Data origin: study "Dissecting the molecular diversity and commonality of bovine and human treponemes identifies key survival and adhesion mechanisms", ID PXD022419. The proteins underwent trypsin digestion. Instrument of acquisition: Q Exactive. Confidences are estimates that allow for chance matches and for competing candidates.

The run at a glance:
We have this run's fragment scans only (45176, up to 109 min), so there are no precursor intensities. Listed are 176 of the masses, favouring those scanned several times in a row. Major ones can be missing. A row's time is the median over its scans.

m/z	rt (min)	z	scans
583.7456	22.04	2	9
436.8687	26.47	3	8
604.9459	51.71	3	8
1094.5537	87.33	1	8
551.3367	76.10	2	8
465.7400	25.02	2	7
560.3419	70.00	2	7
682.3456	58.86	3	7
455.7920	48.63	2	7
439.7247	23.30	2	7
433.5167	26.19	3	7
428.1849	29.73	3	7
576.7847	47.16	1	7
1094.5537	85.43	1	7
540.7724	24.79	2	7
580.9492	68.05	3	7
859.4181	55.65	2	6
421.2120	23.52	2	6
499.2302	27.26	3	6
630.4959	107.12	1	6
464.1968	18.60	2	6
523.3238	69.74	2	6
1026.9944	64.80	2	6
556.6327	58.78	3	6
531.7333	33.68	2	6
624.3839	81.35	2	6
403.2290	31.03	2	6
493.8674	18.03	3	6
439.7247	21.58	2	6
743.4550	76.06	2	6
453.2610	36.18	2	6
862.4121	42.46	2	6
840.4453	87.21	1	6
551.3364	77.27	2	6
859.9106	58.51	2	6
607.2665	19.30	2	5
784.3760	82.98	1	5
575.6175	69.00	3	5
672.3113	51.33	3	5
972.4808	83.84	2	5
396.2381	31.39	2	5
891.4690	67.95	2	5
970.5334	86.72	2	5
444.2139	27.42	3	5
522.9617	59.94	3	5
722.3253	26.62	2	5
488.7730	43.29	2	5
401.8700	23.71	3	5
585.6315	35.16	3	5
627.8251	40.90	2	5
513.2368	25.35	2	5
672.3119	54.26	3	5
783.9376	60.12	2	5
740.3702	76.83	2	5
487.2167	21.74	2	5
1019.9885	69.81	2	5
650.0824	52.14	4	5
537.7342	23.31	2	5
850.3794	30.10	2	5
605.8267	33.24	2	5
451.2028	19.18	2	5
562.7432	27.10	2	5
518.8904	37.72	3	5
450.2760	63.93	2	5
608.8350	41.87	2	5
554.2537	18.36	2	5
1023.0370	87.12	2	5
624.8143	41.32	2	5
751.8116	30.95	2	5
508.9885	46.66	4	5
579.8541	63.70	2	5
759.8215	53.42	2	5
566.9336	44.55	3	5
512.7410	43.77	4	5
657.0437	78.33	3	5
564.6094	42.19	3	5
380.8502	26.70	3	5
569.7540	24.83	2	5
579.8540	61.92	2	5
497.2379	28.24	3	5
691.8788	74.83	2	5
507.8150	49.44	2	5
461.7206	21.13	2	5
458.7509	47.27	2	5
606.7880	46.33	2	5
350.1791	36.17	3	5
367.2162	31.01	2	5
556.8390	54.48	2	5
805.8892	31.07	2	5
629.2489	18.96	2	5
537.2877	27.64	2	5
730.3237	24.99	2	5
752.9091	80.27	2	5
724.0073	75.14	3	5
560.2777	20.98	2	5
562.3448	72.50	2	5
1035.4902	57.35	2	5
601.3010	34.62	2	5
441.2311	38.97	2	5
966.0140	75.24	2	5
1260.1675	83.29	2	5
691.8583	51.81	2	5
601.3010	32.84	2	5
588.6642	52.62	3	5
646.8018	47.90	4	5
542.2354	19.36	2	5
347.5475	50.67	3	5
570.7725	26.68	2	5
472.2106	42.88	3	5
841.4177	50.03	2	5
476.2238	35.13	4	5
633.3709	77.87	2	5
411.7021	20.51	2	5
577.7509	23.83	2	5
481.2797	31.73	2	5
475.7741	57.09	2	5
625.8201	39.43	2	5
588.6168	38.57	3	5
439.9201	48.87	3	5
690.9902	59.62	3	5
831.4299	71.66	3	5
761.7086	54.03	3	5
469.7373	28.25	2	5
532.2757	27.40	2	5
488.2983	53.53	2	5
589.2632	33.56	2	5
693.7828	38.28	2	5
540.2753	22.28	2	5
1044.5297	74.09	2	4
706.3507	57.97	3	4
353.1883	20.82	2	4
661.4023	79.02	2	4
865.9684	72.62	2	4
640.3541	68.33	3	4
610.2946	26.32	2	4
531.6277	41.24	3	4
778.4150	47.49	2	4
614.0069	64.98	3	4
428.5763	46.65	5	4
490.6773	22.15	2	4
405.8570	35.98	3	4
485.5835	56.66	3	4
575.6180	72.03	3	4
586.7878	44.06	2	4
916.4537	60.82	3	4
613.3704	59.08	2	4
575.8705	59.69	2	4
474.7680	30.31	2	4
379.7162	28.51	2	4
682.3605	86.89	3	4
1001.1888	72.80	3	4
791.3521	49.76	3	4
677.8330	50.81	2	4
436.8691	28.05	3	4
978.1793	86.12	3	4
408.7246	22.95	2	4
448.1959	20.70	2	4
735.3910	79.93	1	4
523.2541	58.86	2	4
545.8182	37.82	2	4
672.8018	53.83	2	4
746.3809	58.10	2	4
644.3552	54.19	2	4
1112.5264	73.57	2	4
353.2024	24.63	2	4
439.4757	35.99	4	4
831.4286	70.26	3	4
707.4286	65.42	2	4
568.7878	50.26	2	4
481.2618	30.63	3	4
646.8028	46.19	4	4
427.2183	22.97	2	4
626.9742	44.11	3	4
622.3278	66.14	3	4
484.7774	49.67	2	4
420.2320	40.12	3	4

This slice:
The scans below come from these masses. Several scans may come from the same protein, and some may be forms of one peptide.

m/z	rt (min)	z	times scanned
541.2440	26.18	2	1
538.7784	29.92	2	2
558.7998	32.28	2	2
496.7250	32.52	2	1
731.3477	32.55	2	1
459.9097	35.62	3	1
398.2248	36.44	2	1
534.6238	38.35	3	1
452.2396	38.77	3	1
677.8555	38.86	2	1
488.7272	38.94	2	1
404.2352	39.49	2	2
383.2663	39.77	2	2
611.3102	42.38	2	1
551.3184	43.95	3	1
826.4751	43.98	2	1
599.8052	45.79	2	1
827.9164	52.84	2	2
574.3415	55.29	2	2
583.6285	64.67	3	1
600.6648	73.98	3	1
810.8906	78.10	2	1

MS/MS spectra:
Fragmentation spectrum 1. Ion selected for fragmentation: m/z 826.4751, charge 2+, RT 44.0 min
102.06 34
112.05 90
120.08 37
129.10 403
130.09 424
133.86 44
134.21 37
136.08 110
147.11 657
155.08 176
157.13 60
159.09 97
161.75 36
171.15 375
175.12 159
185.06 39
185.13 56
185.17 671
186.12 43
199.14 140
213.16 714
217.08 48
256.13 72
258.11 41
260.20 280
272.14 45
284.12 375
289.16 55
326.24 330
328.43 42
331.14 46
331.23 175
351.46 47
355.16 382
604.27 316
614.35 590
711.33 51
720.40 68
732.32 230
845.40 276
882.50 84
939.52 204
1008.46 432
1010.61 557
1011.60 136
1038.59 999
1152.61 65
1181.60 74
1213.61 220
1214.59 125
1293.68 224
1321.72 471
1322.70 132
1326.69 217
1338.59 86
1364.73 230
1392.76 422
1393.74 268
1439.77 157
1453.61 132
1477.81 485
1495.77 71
Leading candidate: VIIIGDRDGVPGEAIK
Chance of being right: 99%
Fragment ions:
mz,ion
102.06,imm. E
129.10,y1-H2O
130.09,y1-NH3
147.11,y1
155.08,PG internal
157.13,AI-CO internal
185.13,AI internal
185.17,a2
213.16,b2
258.11,GEA internal
260.20,y2
272.14,DR internal
284.12,PGE internal
326.24,b3
331.23,y3
355.16,PGEA internal
614.35,y6
720.40,y14^2
882.50,b8
939.52,b9
1038.59,b10
1213.61,y12
1321.72,b13
1326.69,y13
1392.76,b14
1439.77,y14

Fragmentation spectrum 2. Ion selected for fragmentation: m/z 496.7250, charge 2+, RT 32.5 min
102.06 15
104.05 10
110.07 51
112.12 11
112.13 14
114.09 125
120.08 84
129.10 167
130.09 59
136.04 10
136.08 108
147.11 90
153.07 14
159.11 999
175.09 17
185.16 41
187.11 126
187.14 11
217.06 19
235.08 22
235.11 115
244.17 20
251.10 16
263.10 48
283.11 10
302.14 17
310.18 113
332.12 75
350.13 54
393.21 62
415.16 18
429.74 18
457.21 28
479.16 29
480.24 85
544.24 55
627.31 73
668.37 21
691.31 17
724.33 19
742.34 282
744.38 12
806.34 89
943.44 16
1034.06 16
Leading candidate: SVDFSM[Oxidation]YK
Chance of being right: 99%
Fragment ions:
mz,ion
104.05,imm. M
120.08,imm. F
129.10,y1-H2O
130.09,y1-NH3
136.08,imm. Y
147.11,y1
159.11,a2
187.11,b2
217.06,SM[Oxidation]-H2O internal
235.08,SM[Oxidation] internal
235.11,FS internal
263.10,DF internal
302.14,b3
310.18,y2
332.12,DFS-H2O internal
350.13,DFS internal
393.21,y3-CH4SO
457.21,y3
480.24,y4-CH4SO
544.24,y4
627.31,y5-CH4SO
691.31,y5
742.34,y6-CH4SO
806.34,y6

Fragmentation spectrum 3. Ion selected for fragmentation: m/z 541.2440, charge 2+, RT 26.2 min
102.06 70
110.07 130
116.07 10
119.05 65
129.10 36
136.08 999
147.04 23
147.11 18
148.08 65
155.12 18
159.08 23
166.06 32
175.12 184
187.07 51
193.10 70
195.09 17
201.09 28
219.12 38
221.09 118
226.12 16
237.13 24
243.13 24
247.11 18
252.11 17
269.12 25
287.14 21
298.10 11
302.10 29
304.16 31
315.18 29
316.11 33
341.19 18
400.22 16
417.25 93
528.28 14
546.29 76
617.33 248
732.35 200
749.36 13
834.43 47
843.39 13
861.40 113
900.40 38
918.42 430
Leading candidate: YGEDAELER
Chance of being right: 99%
Fragment ions:
mz,ion
102.06,imm. E
136.08,imm. Y
159.08,GE-CO internal
175.12,y1
187.07,GE internal
193.10,a2
201.09,AE internal
221.09,b2
243.13,EL internal
287.14,y2-NH3
298.10,EDA-H2O internal
302.10,GED internal
304.16,y2
316.11,EDA internal
400.22,y3-NH3
417.25,y3
528.28,y4-H2O
546.29,y4
617.33,y5
732.35,y6
843.39,y7-H2O
861.40,y7
900.40,y8-H2O
918.42,y8

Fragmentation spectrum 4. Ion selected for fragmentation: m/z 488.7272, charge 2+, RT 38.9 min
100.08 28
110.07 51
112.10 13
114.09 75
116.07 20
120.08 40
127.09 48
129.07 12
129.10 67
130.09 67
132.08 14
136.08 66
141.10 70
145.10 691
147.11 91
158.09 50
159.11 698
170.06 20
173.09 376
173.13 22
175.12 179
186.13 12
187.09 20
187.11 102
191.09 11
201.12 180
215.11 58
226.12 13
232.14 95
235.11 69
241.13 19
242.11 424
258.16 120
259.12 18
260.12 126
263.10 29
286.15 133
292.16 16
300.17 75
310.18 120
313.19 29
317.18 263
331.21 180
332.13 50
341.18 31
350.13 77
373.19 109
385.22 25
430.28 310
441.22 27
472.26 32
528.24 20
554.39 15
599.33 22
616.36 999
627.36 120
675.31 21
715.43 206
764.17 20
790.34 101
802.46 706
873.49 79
Against scan 2, this peptide measures about 16.00 Da lighter. Recurring here: that scan's b2, y1 and y2. Shifted by that mass: that scan's y3 to 441.22, y4 to 528.24, y5 to 675.31, y6 to 790.34.
Leading candidate: SVDFSMYK
Chance of being right: 99%
Fragment ions:
mz,ion
120.08,imm. F
129.10,y1-H2O
130.09,y1-NH3
136.08,imm. Y
147.11,y1
159.11,a2
187.11,b2
292.16,y2-H2O
310.18,y2
441.22,y3
528.24,y4
675.31,y5
790.34,y6
Probable second peptide in the scan: TASVWVVGR, 2+, precursor 487.78. Ions: b2 173.09, y1 175.12, y2 232.14, b3 260.12, y3 331.21, y4 430.28, y5 616.36, y7 802.46, y8 873.49

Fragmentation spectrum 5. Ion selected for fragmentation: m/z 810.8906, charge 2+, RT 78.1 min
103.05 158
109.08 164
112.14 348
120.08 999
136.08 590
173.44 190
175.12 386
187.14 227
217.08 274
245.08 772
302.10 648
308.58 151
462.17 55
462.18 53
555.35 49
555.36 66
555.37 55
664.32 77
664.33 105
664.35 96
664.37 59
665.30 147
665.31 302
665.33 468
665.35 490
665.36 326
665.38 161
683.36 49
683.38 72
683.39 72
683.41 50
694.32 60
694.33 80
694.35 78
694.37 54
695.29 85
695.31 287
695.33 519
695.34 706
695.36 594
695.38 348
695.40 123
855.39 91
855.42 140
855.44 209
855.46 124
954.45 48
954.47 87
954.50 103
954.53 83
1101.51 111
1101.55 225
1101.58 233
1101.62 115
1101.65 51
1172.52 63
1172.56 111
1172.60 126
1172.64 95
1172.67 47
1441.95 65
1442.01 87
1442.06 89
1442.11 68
Leading candidate: DEGFAFVGDTLFFR
Chance of being right: 99%
Fragment ions:
mz,ion
120.08,imm. F
175.12,y1
217.08,a2
245.08,b2
302.10,b3
665.38,y5-H2O
683.39,y5
855.44,y7
954.50,y8
1101.58,y9
1172.60,y10

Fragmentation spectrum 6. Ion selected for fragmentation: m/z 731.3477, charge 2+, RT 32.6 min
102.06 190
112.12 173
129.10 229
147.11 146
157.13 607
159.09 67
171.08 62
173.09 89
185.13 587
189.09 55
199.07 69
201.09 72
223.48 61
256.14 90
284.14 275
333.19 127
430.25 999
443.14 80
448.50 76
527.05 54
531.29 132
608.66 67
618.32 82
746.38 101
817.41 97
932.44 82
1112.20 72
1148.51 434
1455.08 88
Leading candidate: IAESEDAQSTPWK
Chance of being right: 99%
Fragment ions:
mz,ion
102.06,imm. E
129.10,y1-H2O
147.11,y1
157.13,a2
159.09,imm. W
171.08,ST-H2O internal
173.09,AE-CO internal
185.13,b2
189.09,ST internal
201.09,AE internal
256.14,PW-CO internal
284.14,PW internal
333.19,y2
430.25,y3
531.29,y4
618.32,y5
746.38,y6
817.41,y7
932.44,y8
1148.51,y10

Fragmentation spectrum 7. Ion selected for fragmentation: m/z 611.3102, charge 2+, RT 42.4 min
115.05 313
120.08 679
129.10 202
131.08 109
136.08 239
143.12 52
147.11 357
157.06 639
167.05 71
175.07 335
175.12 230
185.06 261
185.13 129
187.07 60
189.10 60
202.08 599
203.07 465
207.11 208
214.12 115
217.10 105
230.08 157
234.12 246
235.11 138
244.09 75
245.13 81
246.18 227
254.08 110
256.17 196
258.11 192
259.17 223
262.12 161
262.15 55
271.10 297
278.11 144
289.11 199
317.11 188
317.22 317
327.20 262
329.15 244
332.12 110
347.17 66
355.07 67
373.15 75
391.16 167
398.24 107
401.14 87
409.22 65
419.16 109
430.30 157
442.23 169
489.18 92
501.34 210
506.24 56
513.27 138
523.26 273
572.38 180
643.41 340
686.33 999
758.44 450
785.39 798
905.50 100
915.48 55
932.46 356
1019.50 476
Leading candidate: SDNFDAAALAVK
Chance of being right: 99%
Fragment ions:
mz,ion
120.08,imm. F
129.10,y1-H2O
147.11,y1
175.07,a2
185.06,b2-H2O
203.07,b2
214.12,AAA internal
246.18,y2
256.17,AAL internal
258.11,DAA internal
289.11,a3
317.11,b3
317.22,y3
327.20,AAAL internal
329.15,DAAA internal
430.30,y4
501.34,y5
572.38,y6
643.41,y7
758.44,y8
905.50,y9
Probable second peptide in the scan: SNSFVYNFSR, 2+, precursor 610.79. Ions: y1 175.12, b2 202.08, y2 262.15, y3 409.22, y4 523.26, y5 686.33, y6 785.39, y7 932.46, y8 1019.50

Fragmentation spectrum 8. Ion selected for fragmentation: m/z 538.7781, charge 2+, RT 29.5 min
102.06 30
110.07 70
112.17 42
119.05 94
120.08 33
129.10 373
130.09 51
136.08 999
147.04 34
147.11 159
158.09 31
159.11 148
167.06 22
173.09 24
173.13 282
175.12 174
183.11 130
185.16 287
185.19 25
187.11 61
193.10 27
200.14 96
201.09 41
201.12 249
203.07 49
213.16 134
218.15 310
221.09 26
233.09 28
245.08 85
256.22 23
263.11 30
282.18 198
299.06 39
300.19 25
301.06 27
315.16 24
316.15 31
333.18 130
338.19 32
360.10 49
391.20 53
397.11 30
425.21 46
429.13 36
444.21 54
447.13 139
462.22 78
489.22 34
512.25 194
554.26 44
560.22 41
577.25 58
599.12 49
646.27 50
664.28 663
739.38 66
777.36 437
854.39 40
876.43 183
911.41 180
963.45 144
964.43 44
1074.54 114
Leading candidate: LSVISDEDAK
Chance of being right: 99%
Fragment ions:
mz,ion
102.06,imm. E
129.10,y1-H2O
130.09,y1-NH3
147.11,y1
159.11,SV-CO internal
173.13,a2
183.11,b2-H2O
185.16,VI-CO internal
187.11,SV internal
200.14,y2-H2O
201.12,b2
203.07,SD internal
213.16,VI internal
218.15,y2
245.08,DE internal
282.18,b3-H2O
300.19,b3
315.16,y3-H2O
316.15,y3-NH3
333.18,y3
360.10,DED internal
444.21,y4-H2O
447.13,SDED internal
462.22,y4
560.22,y5-NH3
577.25,y5
646.27,y6-H2O
664.28,y6
777.36,y7
876.43,y8

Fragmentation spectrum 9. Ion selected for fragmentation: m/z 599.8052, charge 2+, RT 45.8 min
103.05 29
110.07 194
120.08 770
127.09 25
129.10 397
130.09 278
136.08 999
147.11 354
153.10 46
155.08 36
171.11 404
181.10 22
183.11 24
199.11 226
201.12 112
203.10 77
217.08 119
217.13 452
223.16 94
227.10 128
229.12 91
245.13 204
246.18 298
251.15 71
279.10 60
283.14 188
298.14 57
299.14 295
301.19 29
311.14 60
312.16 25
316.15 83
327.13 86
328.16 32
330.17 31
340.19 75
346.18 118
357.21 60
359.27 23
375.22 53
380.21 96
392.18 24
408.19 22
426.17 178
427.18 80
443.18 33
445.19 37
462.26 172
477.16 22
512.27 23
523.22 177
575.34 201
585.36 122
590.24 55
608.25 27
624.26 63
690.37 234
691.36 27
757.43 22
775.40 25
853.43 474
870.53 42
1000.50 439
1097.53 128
Leading candidate: TPFYDISEVK
Chance of being right: 99%
Fragment ions:
mz,ion
120.08,imm. F
129.10,y1-H2O
130.09,y1-NH3
136.08,imm. Y
147.11,y1
171.11,a2
181.10,b2-H2O
183.11,IS-H2O internal
199.11,b2
201.12,IS internal
217.08,SE internal
217.13,PF-CO internal
229.12,DI internal
245.13,PF internal
246.18,y2
279.10,YD internal
283.14,FY-CO internal
298.14,DIS-H2O internal
311.14,FY internal
312.16,ISE-H2O internal
316.15,DIS internal
328.16,b3-H2O
330.17,ISE internal
346.18,b3
357.21,y3-H2O
375.22,y3
392.18,YDI internal
426.17,FYD internal
445.19,DISE internal
462.26,y4
523.22,PFYD internal
575.34,y5
690.37,y6
853.43,y7
1000.50,y8

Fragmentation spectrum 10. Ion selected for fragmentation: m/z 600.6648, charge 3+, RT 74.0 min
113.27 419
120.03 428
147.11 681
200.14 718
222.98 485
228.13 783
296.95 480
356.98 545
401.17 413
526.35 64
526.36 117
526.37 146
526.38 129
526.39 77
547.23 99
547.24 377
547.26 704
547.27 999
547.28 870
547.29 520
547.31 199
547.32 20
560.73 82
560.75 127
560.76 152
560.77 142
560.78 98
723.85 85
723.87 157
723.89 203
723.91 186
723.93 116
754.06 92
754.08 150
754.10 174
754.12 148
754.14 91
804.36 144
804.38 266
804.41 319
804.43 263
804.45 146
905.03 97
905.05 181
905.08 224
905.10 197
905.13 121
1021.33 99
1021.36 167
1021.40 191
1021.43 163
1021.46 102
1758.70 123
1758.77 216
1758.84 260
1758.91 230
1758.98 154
Leading candidate: not identified

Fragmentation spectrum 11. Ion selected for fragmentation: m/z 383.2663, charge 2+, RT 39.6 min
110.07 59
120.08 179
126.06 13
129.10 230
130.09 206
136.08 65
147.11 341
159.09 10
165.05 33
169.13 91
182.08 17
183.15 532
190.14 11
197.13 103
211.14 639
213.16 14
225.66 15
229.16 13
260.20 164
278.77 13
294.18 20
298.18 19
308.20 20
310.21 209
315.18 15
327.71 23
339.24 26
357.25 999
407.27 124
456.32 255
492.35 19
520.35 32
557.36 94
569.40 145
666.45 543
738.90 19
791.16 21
Leading candidate: VPLVPLK
Chance of being right: 99%
Fragment ions:
mz,ion
129.10,y1-H2O
130.09,y1-NH3
147.11,y1
169.13,a2
183.15,PL-CO internal
197.13,b2
211.14,PL internal
213.16,LV internal
260.20,y2
310.21,b3
339.24,y3-H2O
357.25,y3
407.27,PLVP internal
456.32,y4
520.35,PLVPL internal
569.40,y5
666.45,y6

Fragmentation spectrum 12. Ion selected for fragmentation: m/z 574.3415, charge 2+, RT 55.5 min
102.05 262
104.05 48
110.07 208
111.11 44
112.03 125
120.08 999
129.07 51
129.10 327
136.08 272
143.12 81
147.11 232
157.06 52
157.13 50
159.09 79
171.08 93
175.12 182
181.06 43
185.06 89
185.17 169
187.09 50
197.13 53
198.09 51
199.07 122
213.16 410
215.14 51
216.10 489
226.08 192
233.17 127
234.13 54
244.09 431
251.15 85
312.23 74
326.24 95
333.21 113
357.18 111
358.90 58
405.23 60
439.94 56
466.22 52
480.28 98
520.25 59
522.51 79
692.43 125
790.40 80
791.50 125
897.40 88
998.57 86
Leading candidate: NEIVLVFSVK
Chance of being right: 99%
Fragment ions:
mz,ion
102.05,imm. E
120.08,imm. F
129.10,y1-H2O
147.11,y1
185.17,IV-CO internal
213.16,IV internal
216.10,a2
226.08,b2-H2O
244.09,b2
312.23,VLV internal
326.24,IVL internal
333.21,y3
357.18,b3
480.28,y4
692.43,y6
791.50,y7

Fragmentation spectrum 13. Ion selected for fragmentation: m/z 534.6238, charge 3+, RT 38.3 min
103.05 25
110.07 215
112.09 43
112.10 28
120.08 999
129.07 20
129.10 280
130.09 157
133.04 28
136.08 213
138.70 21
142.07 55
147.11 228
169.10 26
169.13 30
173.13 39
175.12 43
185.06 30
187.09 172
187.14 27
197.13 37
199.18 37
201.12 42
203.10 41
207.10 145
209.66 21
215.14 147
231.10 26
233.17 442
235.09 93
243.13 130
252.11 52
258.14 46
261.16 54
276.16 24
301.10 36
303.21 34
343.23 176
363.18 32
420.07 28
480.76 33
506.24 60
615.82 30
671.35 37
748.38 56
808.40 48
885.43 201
Leading candidate: FILETLHNKTEEK
Chance of being right: 99%
Fragment ions:
mz,ion
110.07,imm. H
120.08,imm. F
129.10,y1-H2O
130.09,y1-NH3
147.11,y1
187.14,TL-CO internal
197.13,TL-H2O internal
203.10,y3^2
215.14,TL internal
231.10,ET internal
233.17,a2
243.13,LE internal
252.11,HN internal
258.14,y2-H2O
261.16,b2
276.16,y2
506.24,y4
671.35,y11^2
748.38,y6
885.43,y7

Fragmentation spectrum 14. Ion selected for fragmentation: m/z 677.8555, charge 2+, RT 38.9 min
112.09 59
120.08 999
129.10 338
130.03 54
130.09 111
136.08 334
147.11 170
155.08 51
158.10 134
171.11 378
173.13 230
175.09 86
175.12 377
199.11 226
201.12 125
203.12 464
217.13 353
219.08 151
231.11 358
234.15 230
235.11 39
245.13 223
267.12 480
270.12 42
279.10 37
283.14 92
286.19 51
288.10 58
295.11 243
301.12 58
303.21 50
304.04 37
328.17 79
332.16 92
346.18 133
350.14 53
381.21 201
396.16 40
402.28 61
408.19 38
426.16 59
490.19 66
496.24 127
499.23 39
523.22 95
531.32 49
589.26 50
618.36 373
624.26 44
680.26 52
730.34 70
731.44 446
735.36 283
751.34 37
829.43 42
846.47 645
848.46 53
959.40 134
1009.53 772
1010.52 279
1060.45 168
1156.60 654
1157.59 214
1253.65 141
Compared with scan 9, this peptide measures about 156.10 Da heavier. Shared peaks include that scan's b2 and b3. Shifted by that mass: scan 9's y1 to 303.21 (y2 here), y2 to 402.28 (y3 here), y3 to 531.32 (y4 here), y4 to 618.36 (y5 here), y5 to 731.44 (y6 here).
Leading candidate: TPFYDISEVKR
Chance of being right: 99%
Fragment ions:
mz,ion
112.09,imm. R-NH3
120.08,imm. F
136.08,imm. Y
171.11,a2
173.13,IS-CO internal
175.12,y1
199.11,b2
201.12,IS internal
217.13,PF-CO internal
245.13,PF internal
279.10,YD internal
286.19,y2-NH3
303.21,y2
328.17,b3-H2O
346.18,b3
402.28,y3
408.19,PFY internal
426.16,FYD internal
523.22,PFYD internal
531.32,y4
618.36,y5
731.44,y6
846.47,y7
1009.53,y8
1156.60,y9
1253.65,y10

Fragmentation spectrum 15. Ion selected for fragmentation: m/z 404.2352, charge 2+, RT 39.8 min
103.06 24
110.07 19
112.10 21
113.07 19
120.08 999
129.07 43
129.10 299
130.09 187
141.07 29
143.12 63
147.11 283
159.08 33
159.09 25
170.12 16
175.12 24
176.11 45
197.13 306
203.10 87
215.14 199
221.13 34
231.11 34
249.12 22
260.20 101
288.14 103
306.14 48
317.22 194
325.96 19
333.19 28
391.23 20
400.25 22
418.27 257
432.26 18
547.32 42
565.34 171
Leading candidate: ELFTGLK
Chance of being right: 95%
Fragment ions:
mz,ion
120.08,imm. F
129.10,y1-H2O
130.09,y1-NH3
141.07,TG-H2O internal
147.11,y1
159.08,TG internal
215.14,a2
221.13,FT-CO internal
231.11,FT-H2O internal
249.12,FT internal
260.20,y2
288.14,FTG-H2O internal
306.14,FTG internal
317.22,y3
400.25,y4-H2O
418.27,y4
547.32,y5-H2O
565.34,y5

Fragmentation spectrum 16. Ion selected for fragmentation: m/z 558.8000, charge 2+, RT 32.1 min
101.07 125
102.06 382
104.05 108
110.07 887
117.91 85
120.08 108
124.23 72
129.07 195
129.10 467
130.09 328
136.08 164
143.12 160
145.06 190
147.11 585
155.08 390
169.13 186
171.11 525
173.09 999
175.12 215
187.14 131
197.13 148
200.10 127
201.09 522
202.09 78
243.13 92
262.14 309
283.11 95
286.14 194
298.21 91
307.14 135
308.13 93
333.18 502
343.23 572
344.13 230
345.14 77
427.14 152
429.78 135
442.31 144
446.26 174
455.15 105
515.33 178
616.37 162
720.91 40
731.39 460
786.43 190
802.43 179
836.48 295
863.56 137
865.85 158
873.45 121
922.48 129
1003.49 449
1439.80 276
Leading candidate: IGSGADGIIADK
Chance of being right: 99%
Fragment ions:
mz,ion
129.10,y1-H2O
130.09,y1-NH3
143.12,a2
147.11,y1
171.11,b2
262.14,y2
286.14,DGI internal
298.21,IIA internal
333.18,y3
446.26,y4
616.37,y6
731.39,y7
802.43,y8

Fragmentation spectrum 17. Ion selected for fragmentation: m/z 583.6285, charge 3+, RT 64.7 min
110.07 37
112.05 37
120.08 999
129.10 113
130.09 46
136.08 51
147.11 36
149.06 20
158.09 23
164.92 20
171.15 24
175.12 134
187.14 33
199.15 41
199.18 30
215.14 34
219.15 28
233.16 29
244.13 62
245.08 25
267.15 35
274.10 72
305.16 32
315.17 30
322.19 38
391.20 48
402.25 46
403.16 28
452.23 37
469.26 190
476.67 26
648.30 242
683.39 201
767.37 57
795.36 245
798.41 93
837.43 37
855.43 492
Against scan 5, the neutral mass is about 128.10 Da heavier. Recurring here: scan 5's y1, y5 and y7.
Leading candidate: KDEGFAFVGDTLFFR
Chance of being right: 99%
Fragment ions:
mz,ion
120.08,imm. F
158.09,y1-NH3
175.12,y1
187.14,TL-CO internal
215.14,TL internal
244.13,b2
245.08,DE internal
274.10,GDT internal
305.16,y2-NH3
322.19,y2
391.20,y6-NH3^2
452.23,y3-NH3
469.26,y3
648.30,b6
683.39,y5
767.37,a7
795.36,b7
798.41,y6
837.43,y7-H2O
855.43,y7

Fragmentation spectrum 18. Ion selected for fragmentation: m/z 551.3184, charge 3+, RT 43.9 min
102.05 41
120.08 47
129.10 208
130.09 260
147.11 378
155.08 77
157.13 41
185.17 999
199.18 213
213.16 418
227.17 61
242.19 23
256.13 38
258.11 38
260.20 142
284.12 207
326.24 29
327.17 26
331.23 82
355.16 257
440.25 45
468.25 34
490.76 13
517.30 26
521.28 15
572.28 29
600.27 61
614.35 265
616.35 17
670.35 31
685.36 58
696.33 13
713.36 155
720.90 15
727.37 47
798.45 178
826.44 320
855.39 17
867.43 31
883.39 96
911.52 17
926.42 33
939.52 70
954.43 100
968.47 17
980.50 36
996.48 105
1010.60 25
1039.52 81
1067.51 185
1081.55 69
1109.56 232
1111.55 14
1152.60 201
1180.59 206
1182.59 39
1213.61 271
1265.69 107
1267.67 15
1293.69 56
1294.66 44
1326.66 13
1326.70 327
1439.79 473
The same neutral mass as scan 1, in a different charge state and at about the same time. Recurring here: scan 1's b9, y1, y2, y3, y6, y12, y13 and y14.
Leading candidate: VIIIGDRDGVPGEAIK
Chance of being right: 99%
Fragment ions:
mz,ion
102.05,imm. E
129.10,y1-H2O
130.09,y1-NH3
147.11,y1
155.08,PG internal
185.17,a2
199.18,II-CO internal
213.16,b2
227.17,II internal
242.19,y2-H2O
258.11,GEA internal
260.20,y2
284.12,PGE internal
326.24,b3
331.23,y3
355.16,PGEA internal
468.25,PGEAI internal
517.30,y5
521.28,y10^2
614.35,y6
939.52,b9
1213.61,y12
1326.70,y13
1439.79,y14

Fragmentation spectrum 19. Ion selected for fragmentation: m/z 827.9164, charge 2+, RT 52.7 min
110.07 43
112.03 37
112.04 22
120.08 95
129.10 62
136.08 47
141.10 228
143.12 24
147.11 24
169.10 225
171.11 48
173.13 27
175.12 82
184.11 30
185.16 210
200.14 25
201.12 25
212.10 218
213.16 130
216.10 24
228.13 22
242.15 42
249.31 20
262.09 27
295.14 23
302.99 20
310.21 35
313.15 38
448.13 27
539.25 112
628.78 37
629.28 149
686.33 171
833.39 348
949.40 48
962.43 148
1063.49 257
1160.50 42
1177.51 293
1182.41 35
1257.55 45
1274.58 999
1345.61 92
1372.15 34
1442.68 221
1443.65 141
Leading candidate: VLPAPNTEFFSNYR
Chance of being right: 99%
Fragment ions:
mz,ion
120.08,imm. F
136.08,imm. Y
141.10,PA-CO internal
169.10,PA internal
175.12,y1
184.11,PN-CO internal
185.16,a2
212.10,PN internal
213.16,b2
216.10,NT internal
295.14,PNT-H2O internal
310.21,b3
313.15,PNT internal
539.25,y4
628.78,y10-H2O^2
629.28,y10-NH3^2
686.33,y5
833.39,y6
962.43,y7
1063.49,y8
1160.50,y9-NH3
1177.51,y9
1257.55,y10-NH3
1274.58,y10
1345.61,y11
1442.68,y12

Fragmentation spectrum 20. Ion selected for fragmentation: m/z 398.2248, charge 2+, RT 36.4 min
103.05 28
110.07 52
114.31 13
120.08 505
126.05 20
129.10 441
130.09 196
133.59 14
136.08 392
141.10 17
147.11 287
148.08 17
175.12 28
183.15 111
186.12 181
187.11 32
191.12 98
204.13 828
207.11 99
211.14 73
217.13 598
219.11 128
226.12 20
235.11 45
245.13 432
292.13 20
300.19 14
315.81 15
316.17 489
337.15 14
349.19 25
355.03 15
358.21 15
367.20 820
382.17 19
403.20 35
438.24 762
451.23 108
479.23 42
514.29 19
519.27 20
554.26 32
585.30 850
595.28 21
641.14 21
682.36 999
Leading candidate: LPFAYGK
Chance of being right: 99%
Fragment ions:
mz,ion
120.08,imm. F
129.10,y1-H2O
130.09,y1-NH3
136.08,imm. Y
147.11,y1
183.15,a2
186.12,y2-H2O
187.11,y2-NH3
191.12,FA-CO internal
204.13,y2
207.11,AY-CO internal
211.14,b2
217.13,PF-CO internal
219.11,FA internal
235.11,AY internal
245.13,PF internal
292.13,AYG internal
316.17,PFA internal
349.19,y3-H2O
358.21,b3
367.20,y3
438.24,y4
479.23,PFAY internal
585.30,y5
682.36,y6

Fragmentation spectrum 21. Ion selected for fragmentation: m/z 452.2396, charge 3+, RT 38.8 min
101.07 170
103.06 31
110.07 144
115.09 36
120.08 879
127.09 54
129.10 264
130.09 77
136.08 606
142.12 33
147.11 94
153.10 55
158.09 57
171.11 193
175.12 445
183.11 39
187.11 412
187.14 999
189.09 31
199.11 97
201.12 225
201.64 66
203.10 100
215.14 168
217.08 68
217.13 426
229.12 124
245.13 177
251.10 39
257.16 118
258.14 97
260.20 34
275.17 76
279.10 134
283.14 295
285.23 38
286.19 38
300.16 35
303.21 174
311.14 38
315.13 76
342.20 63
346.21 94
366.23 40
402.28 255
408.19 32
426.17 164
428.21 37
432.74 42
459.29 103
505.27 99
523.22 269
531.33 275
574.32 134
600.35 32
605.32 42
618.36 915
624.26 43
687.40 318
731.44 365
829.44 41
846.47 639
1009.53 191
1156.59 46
Same neutral mass as scan 14, at another charge and at about the same time. Recurring here: scan 14's y2, y3, y4, y5, y6, y7, y8 and y9.
Leading candidate: TPFYDISEVKR
Chance of being right: 99%
Fragment ions:
mz,ion
120.08,imm. F
136.08,imm. Y
158.09,y1-NH3
171.11,a2
175.12,y1
183.11,IS-H2O internal
189.09,SE-CO internal
199.11,b2
201.12,IS internal
201.64,y3^2
217.08,SE internal
217.13,PF-CO internal
229.12,DI internal
245.13,PF internal
251.10,YD-CO internal
257.16,y4-H2O^2
279.10,YD internal
283.14,FY-CO internal
286.19,y2-NH3
303.21,y2
311.14,FY internal
366.23,y6^2
402.28,y3
408.19,PFY internal
426.17,FYD internal
505.27,y8^2
523.22,PFYD internal
531.33,y4
600.35,y5-H2O
618.36,y5
624.26,b5
731.44,y6
829.44,y7-NH3
846.47,y7
1009.53,y8
1156.59,y9
Probable second peptide in the scan: TLIDLAQK, 2+, precursor 451.27. Ions: y1 147.11, b2 215.14, y2 275.17, y3 346.21, y4 459.29, y5 574.32, y6 687.40

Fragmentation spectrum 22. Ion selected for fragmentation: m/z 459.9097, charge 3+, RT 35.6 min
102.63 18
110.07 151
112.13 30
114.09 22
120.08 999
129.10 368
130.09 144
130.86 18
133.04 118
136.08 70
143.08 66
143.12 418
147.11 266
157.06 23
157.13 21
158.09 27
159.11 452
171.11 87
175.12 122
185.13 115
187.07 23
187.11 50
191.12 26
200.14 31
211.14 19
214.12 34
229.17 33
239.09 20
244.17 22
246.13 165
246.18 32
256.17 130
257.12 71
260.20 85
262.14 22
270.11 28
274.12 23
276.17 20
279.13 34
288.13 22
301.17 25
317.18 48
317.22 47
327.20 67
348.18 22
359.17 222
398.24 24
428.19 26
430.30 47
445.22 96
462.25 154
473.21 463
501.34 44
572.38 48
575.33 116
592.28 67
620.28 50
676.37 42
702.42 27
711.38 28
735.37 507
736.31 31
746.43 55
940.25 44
Compared with scan 7, the neutral mass is about 156.10 Da heavier. The peaks in common include scan 7's y1, y2, y3, y4, y5 and y6. Moved by the same mass: that scan's b2 to 359.17 (b3 here), b3 to 473.21 (b4 here).
Leading candidate: RSDNFDAAALAVK
Chance of being right: 99%
Fragment ions:
mz,ion
120.08,imm. F
129.10,y1-H2O
130.09,y1-NH3
143.08,AA internal
143.12,AV-CO internal
147.11,y1
157.13,AL-CO internal
159.11,y3^2
171.11,AV internal
185.13,AL internal
187.07,DA internal
214.12,AAA internal
246.18,y2
256.17,AAL internal
317.22,y3
327.20,AAAL internal
359.17,b3
430.30,y4
445.22,a4
473.21,b4
501.34,y5
572.38,y6
592.28,a5
620.28,b5

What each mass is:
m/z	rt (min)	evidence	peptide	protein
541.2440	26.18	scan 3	YGEDAELER	Lipoprotein (S6A2D3)
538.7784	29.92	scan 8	LSVISDEDAK	Lipoprotein (S6A2D3)
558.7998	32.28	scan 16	IGSGADGIIADK	Lipoprotein (S6A2D3)
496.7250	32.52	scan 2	SVDFSM[Oxidation]YK	Lipoprotein (S6A2D3)
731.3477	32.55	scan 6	IAESEDAQSTPWK	ATPase AAA (S5ZWR2)
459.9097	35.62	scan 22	RSDNFDAAALAVK	Lipoprotein (S6A2D3)
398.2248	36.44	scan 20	LPFAYGK	Lipoprotein (S6A2D3)
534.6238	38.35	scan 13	FILETLHNKTEEK	ATPase AAA (S5ZWR2)
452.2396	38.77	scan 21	TPFYDISEVKR	Lipoprotein (S6A2D3)
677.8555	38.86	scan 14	TPFYDISEVKR	Lipoprotein (S6A2D3)
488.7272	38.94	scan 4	SVDFSMYK	Lipoprotein (S6A2D3)
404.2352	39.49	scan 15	ELFTGLK	ATPase AAA (S5ZWR2)
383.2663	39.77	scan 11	VPLVPLK	Lipoprotein (S6A2D3)
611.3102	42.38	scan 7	SDNFDAAALAVK	Lipoprotein (S6A2D3)
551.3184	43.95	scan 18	VIIIGDRDGVPGEAIK	grdA
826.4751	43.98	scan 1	VIIIGDRDGVPGEAIK	grdA
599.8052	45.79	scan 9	TPFYDISEVK	Lipoprotein (S6A2D3)
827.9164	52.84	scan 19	VLPAPNTEFFSNYR	Lipoprotein (S6A2D3)
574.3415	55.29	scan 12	NEIVLVFSVK	Lipoprotein (S6A2D3)
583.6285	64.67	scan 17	KDEGFAFVGDTLFFR	Metallo-beta-lactamase (S5ZSG1)
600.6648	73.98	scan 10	not assigned	-
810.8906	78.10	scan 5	DEGFAFVGDTLFFR	Metallo-beta-lactamase (S5ZSG1)

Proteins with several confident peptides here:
- Scans 2, 3, 4, 7, 8, 9, 11, 12, 14, 16, 19, 20, 21 and 22: 12 peptides of Lipoprotein (TPE_2796, S6A2D3, Treponema pedis). These scans cover residues 33-56, 63-74, 86-110, 158-180 and 183-198 of its 198 residues.
- Scans 5 and 17: 2 peptides of Metallo-beta-lactamase (TPE_0529, S5ZSG1, Treponema pedis). These scans cover residues 148-162 of its 213 residues.
- Scans 6, 13 and 15: 3 peptides of ATPase AAA (TPE_2371, S5ZWR2, Treponema pedis). These scans cover residues 76-95 and 145-157 of its 542 residues.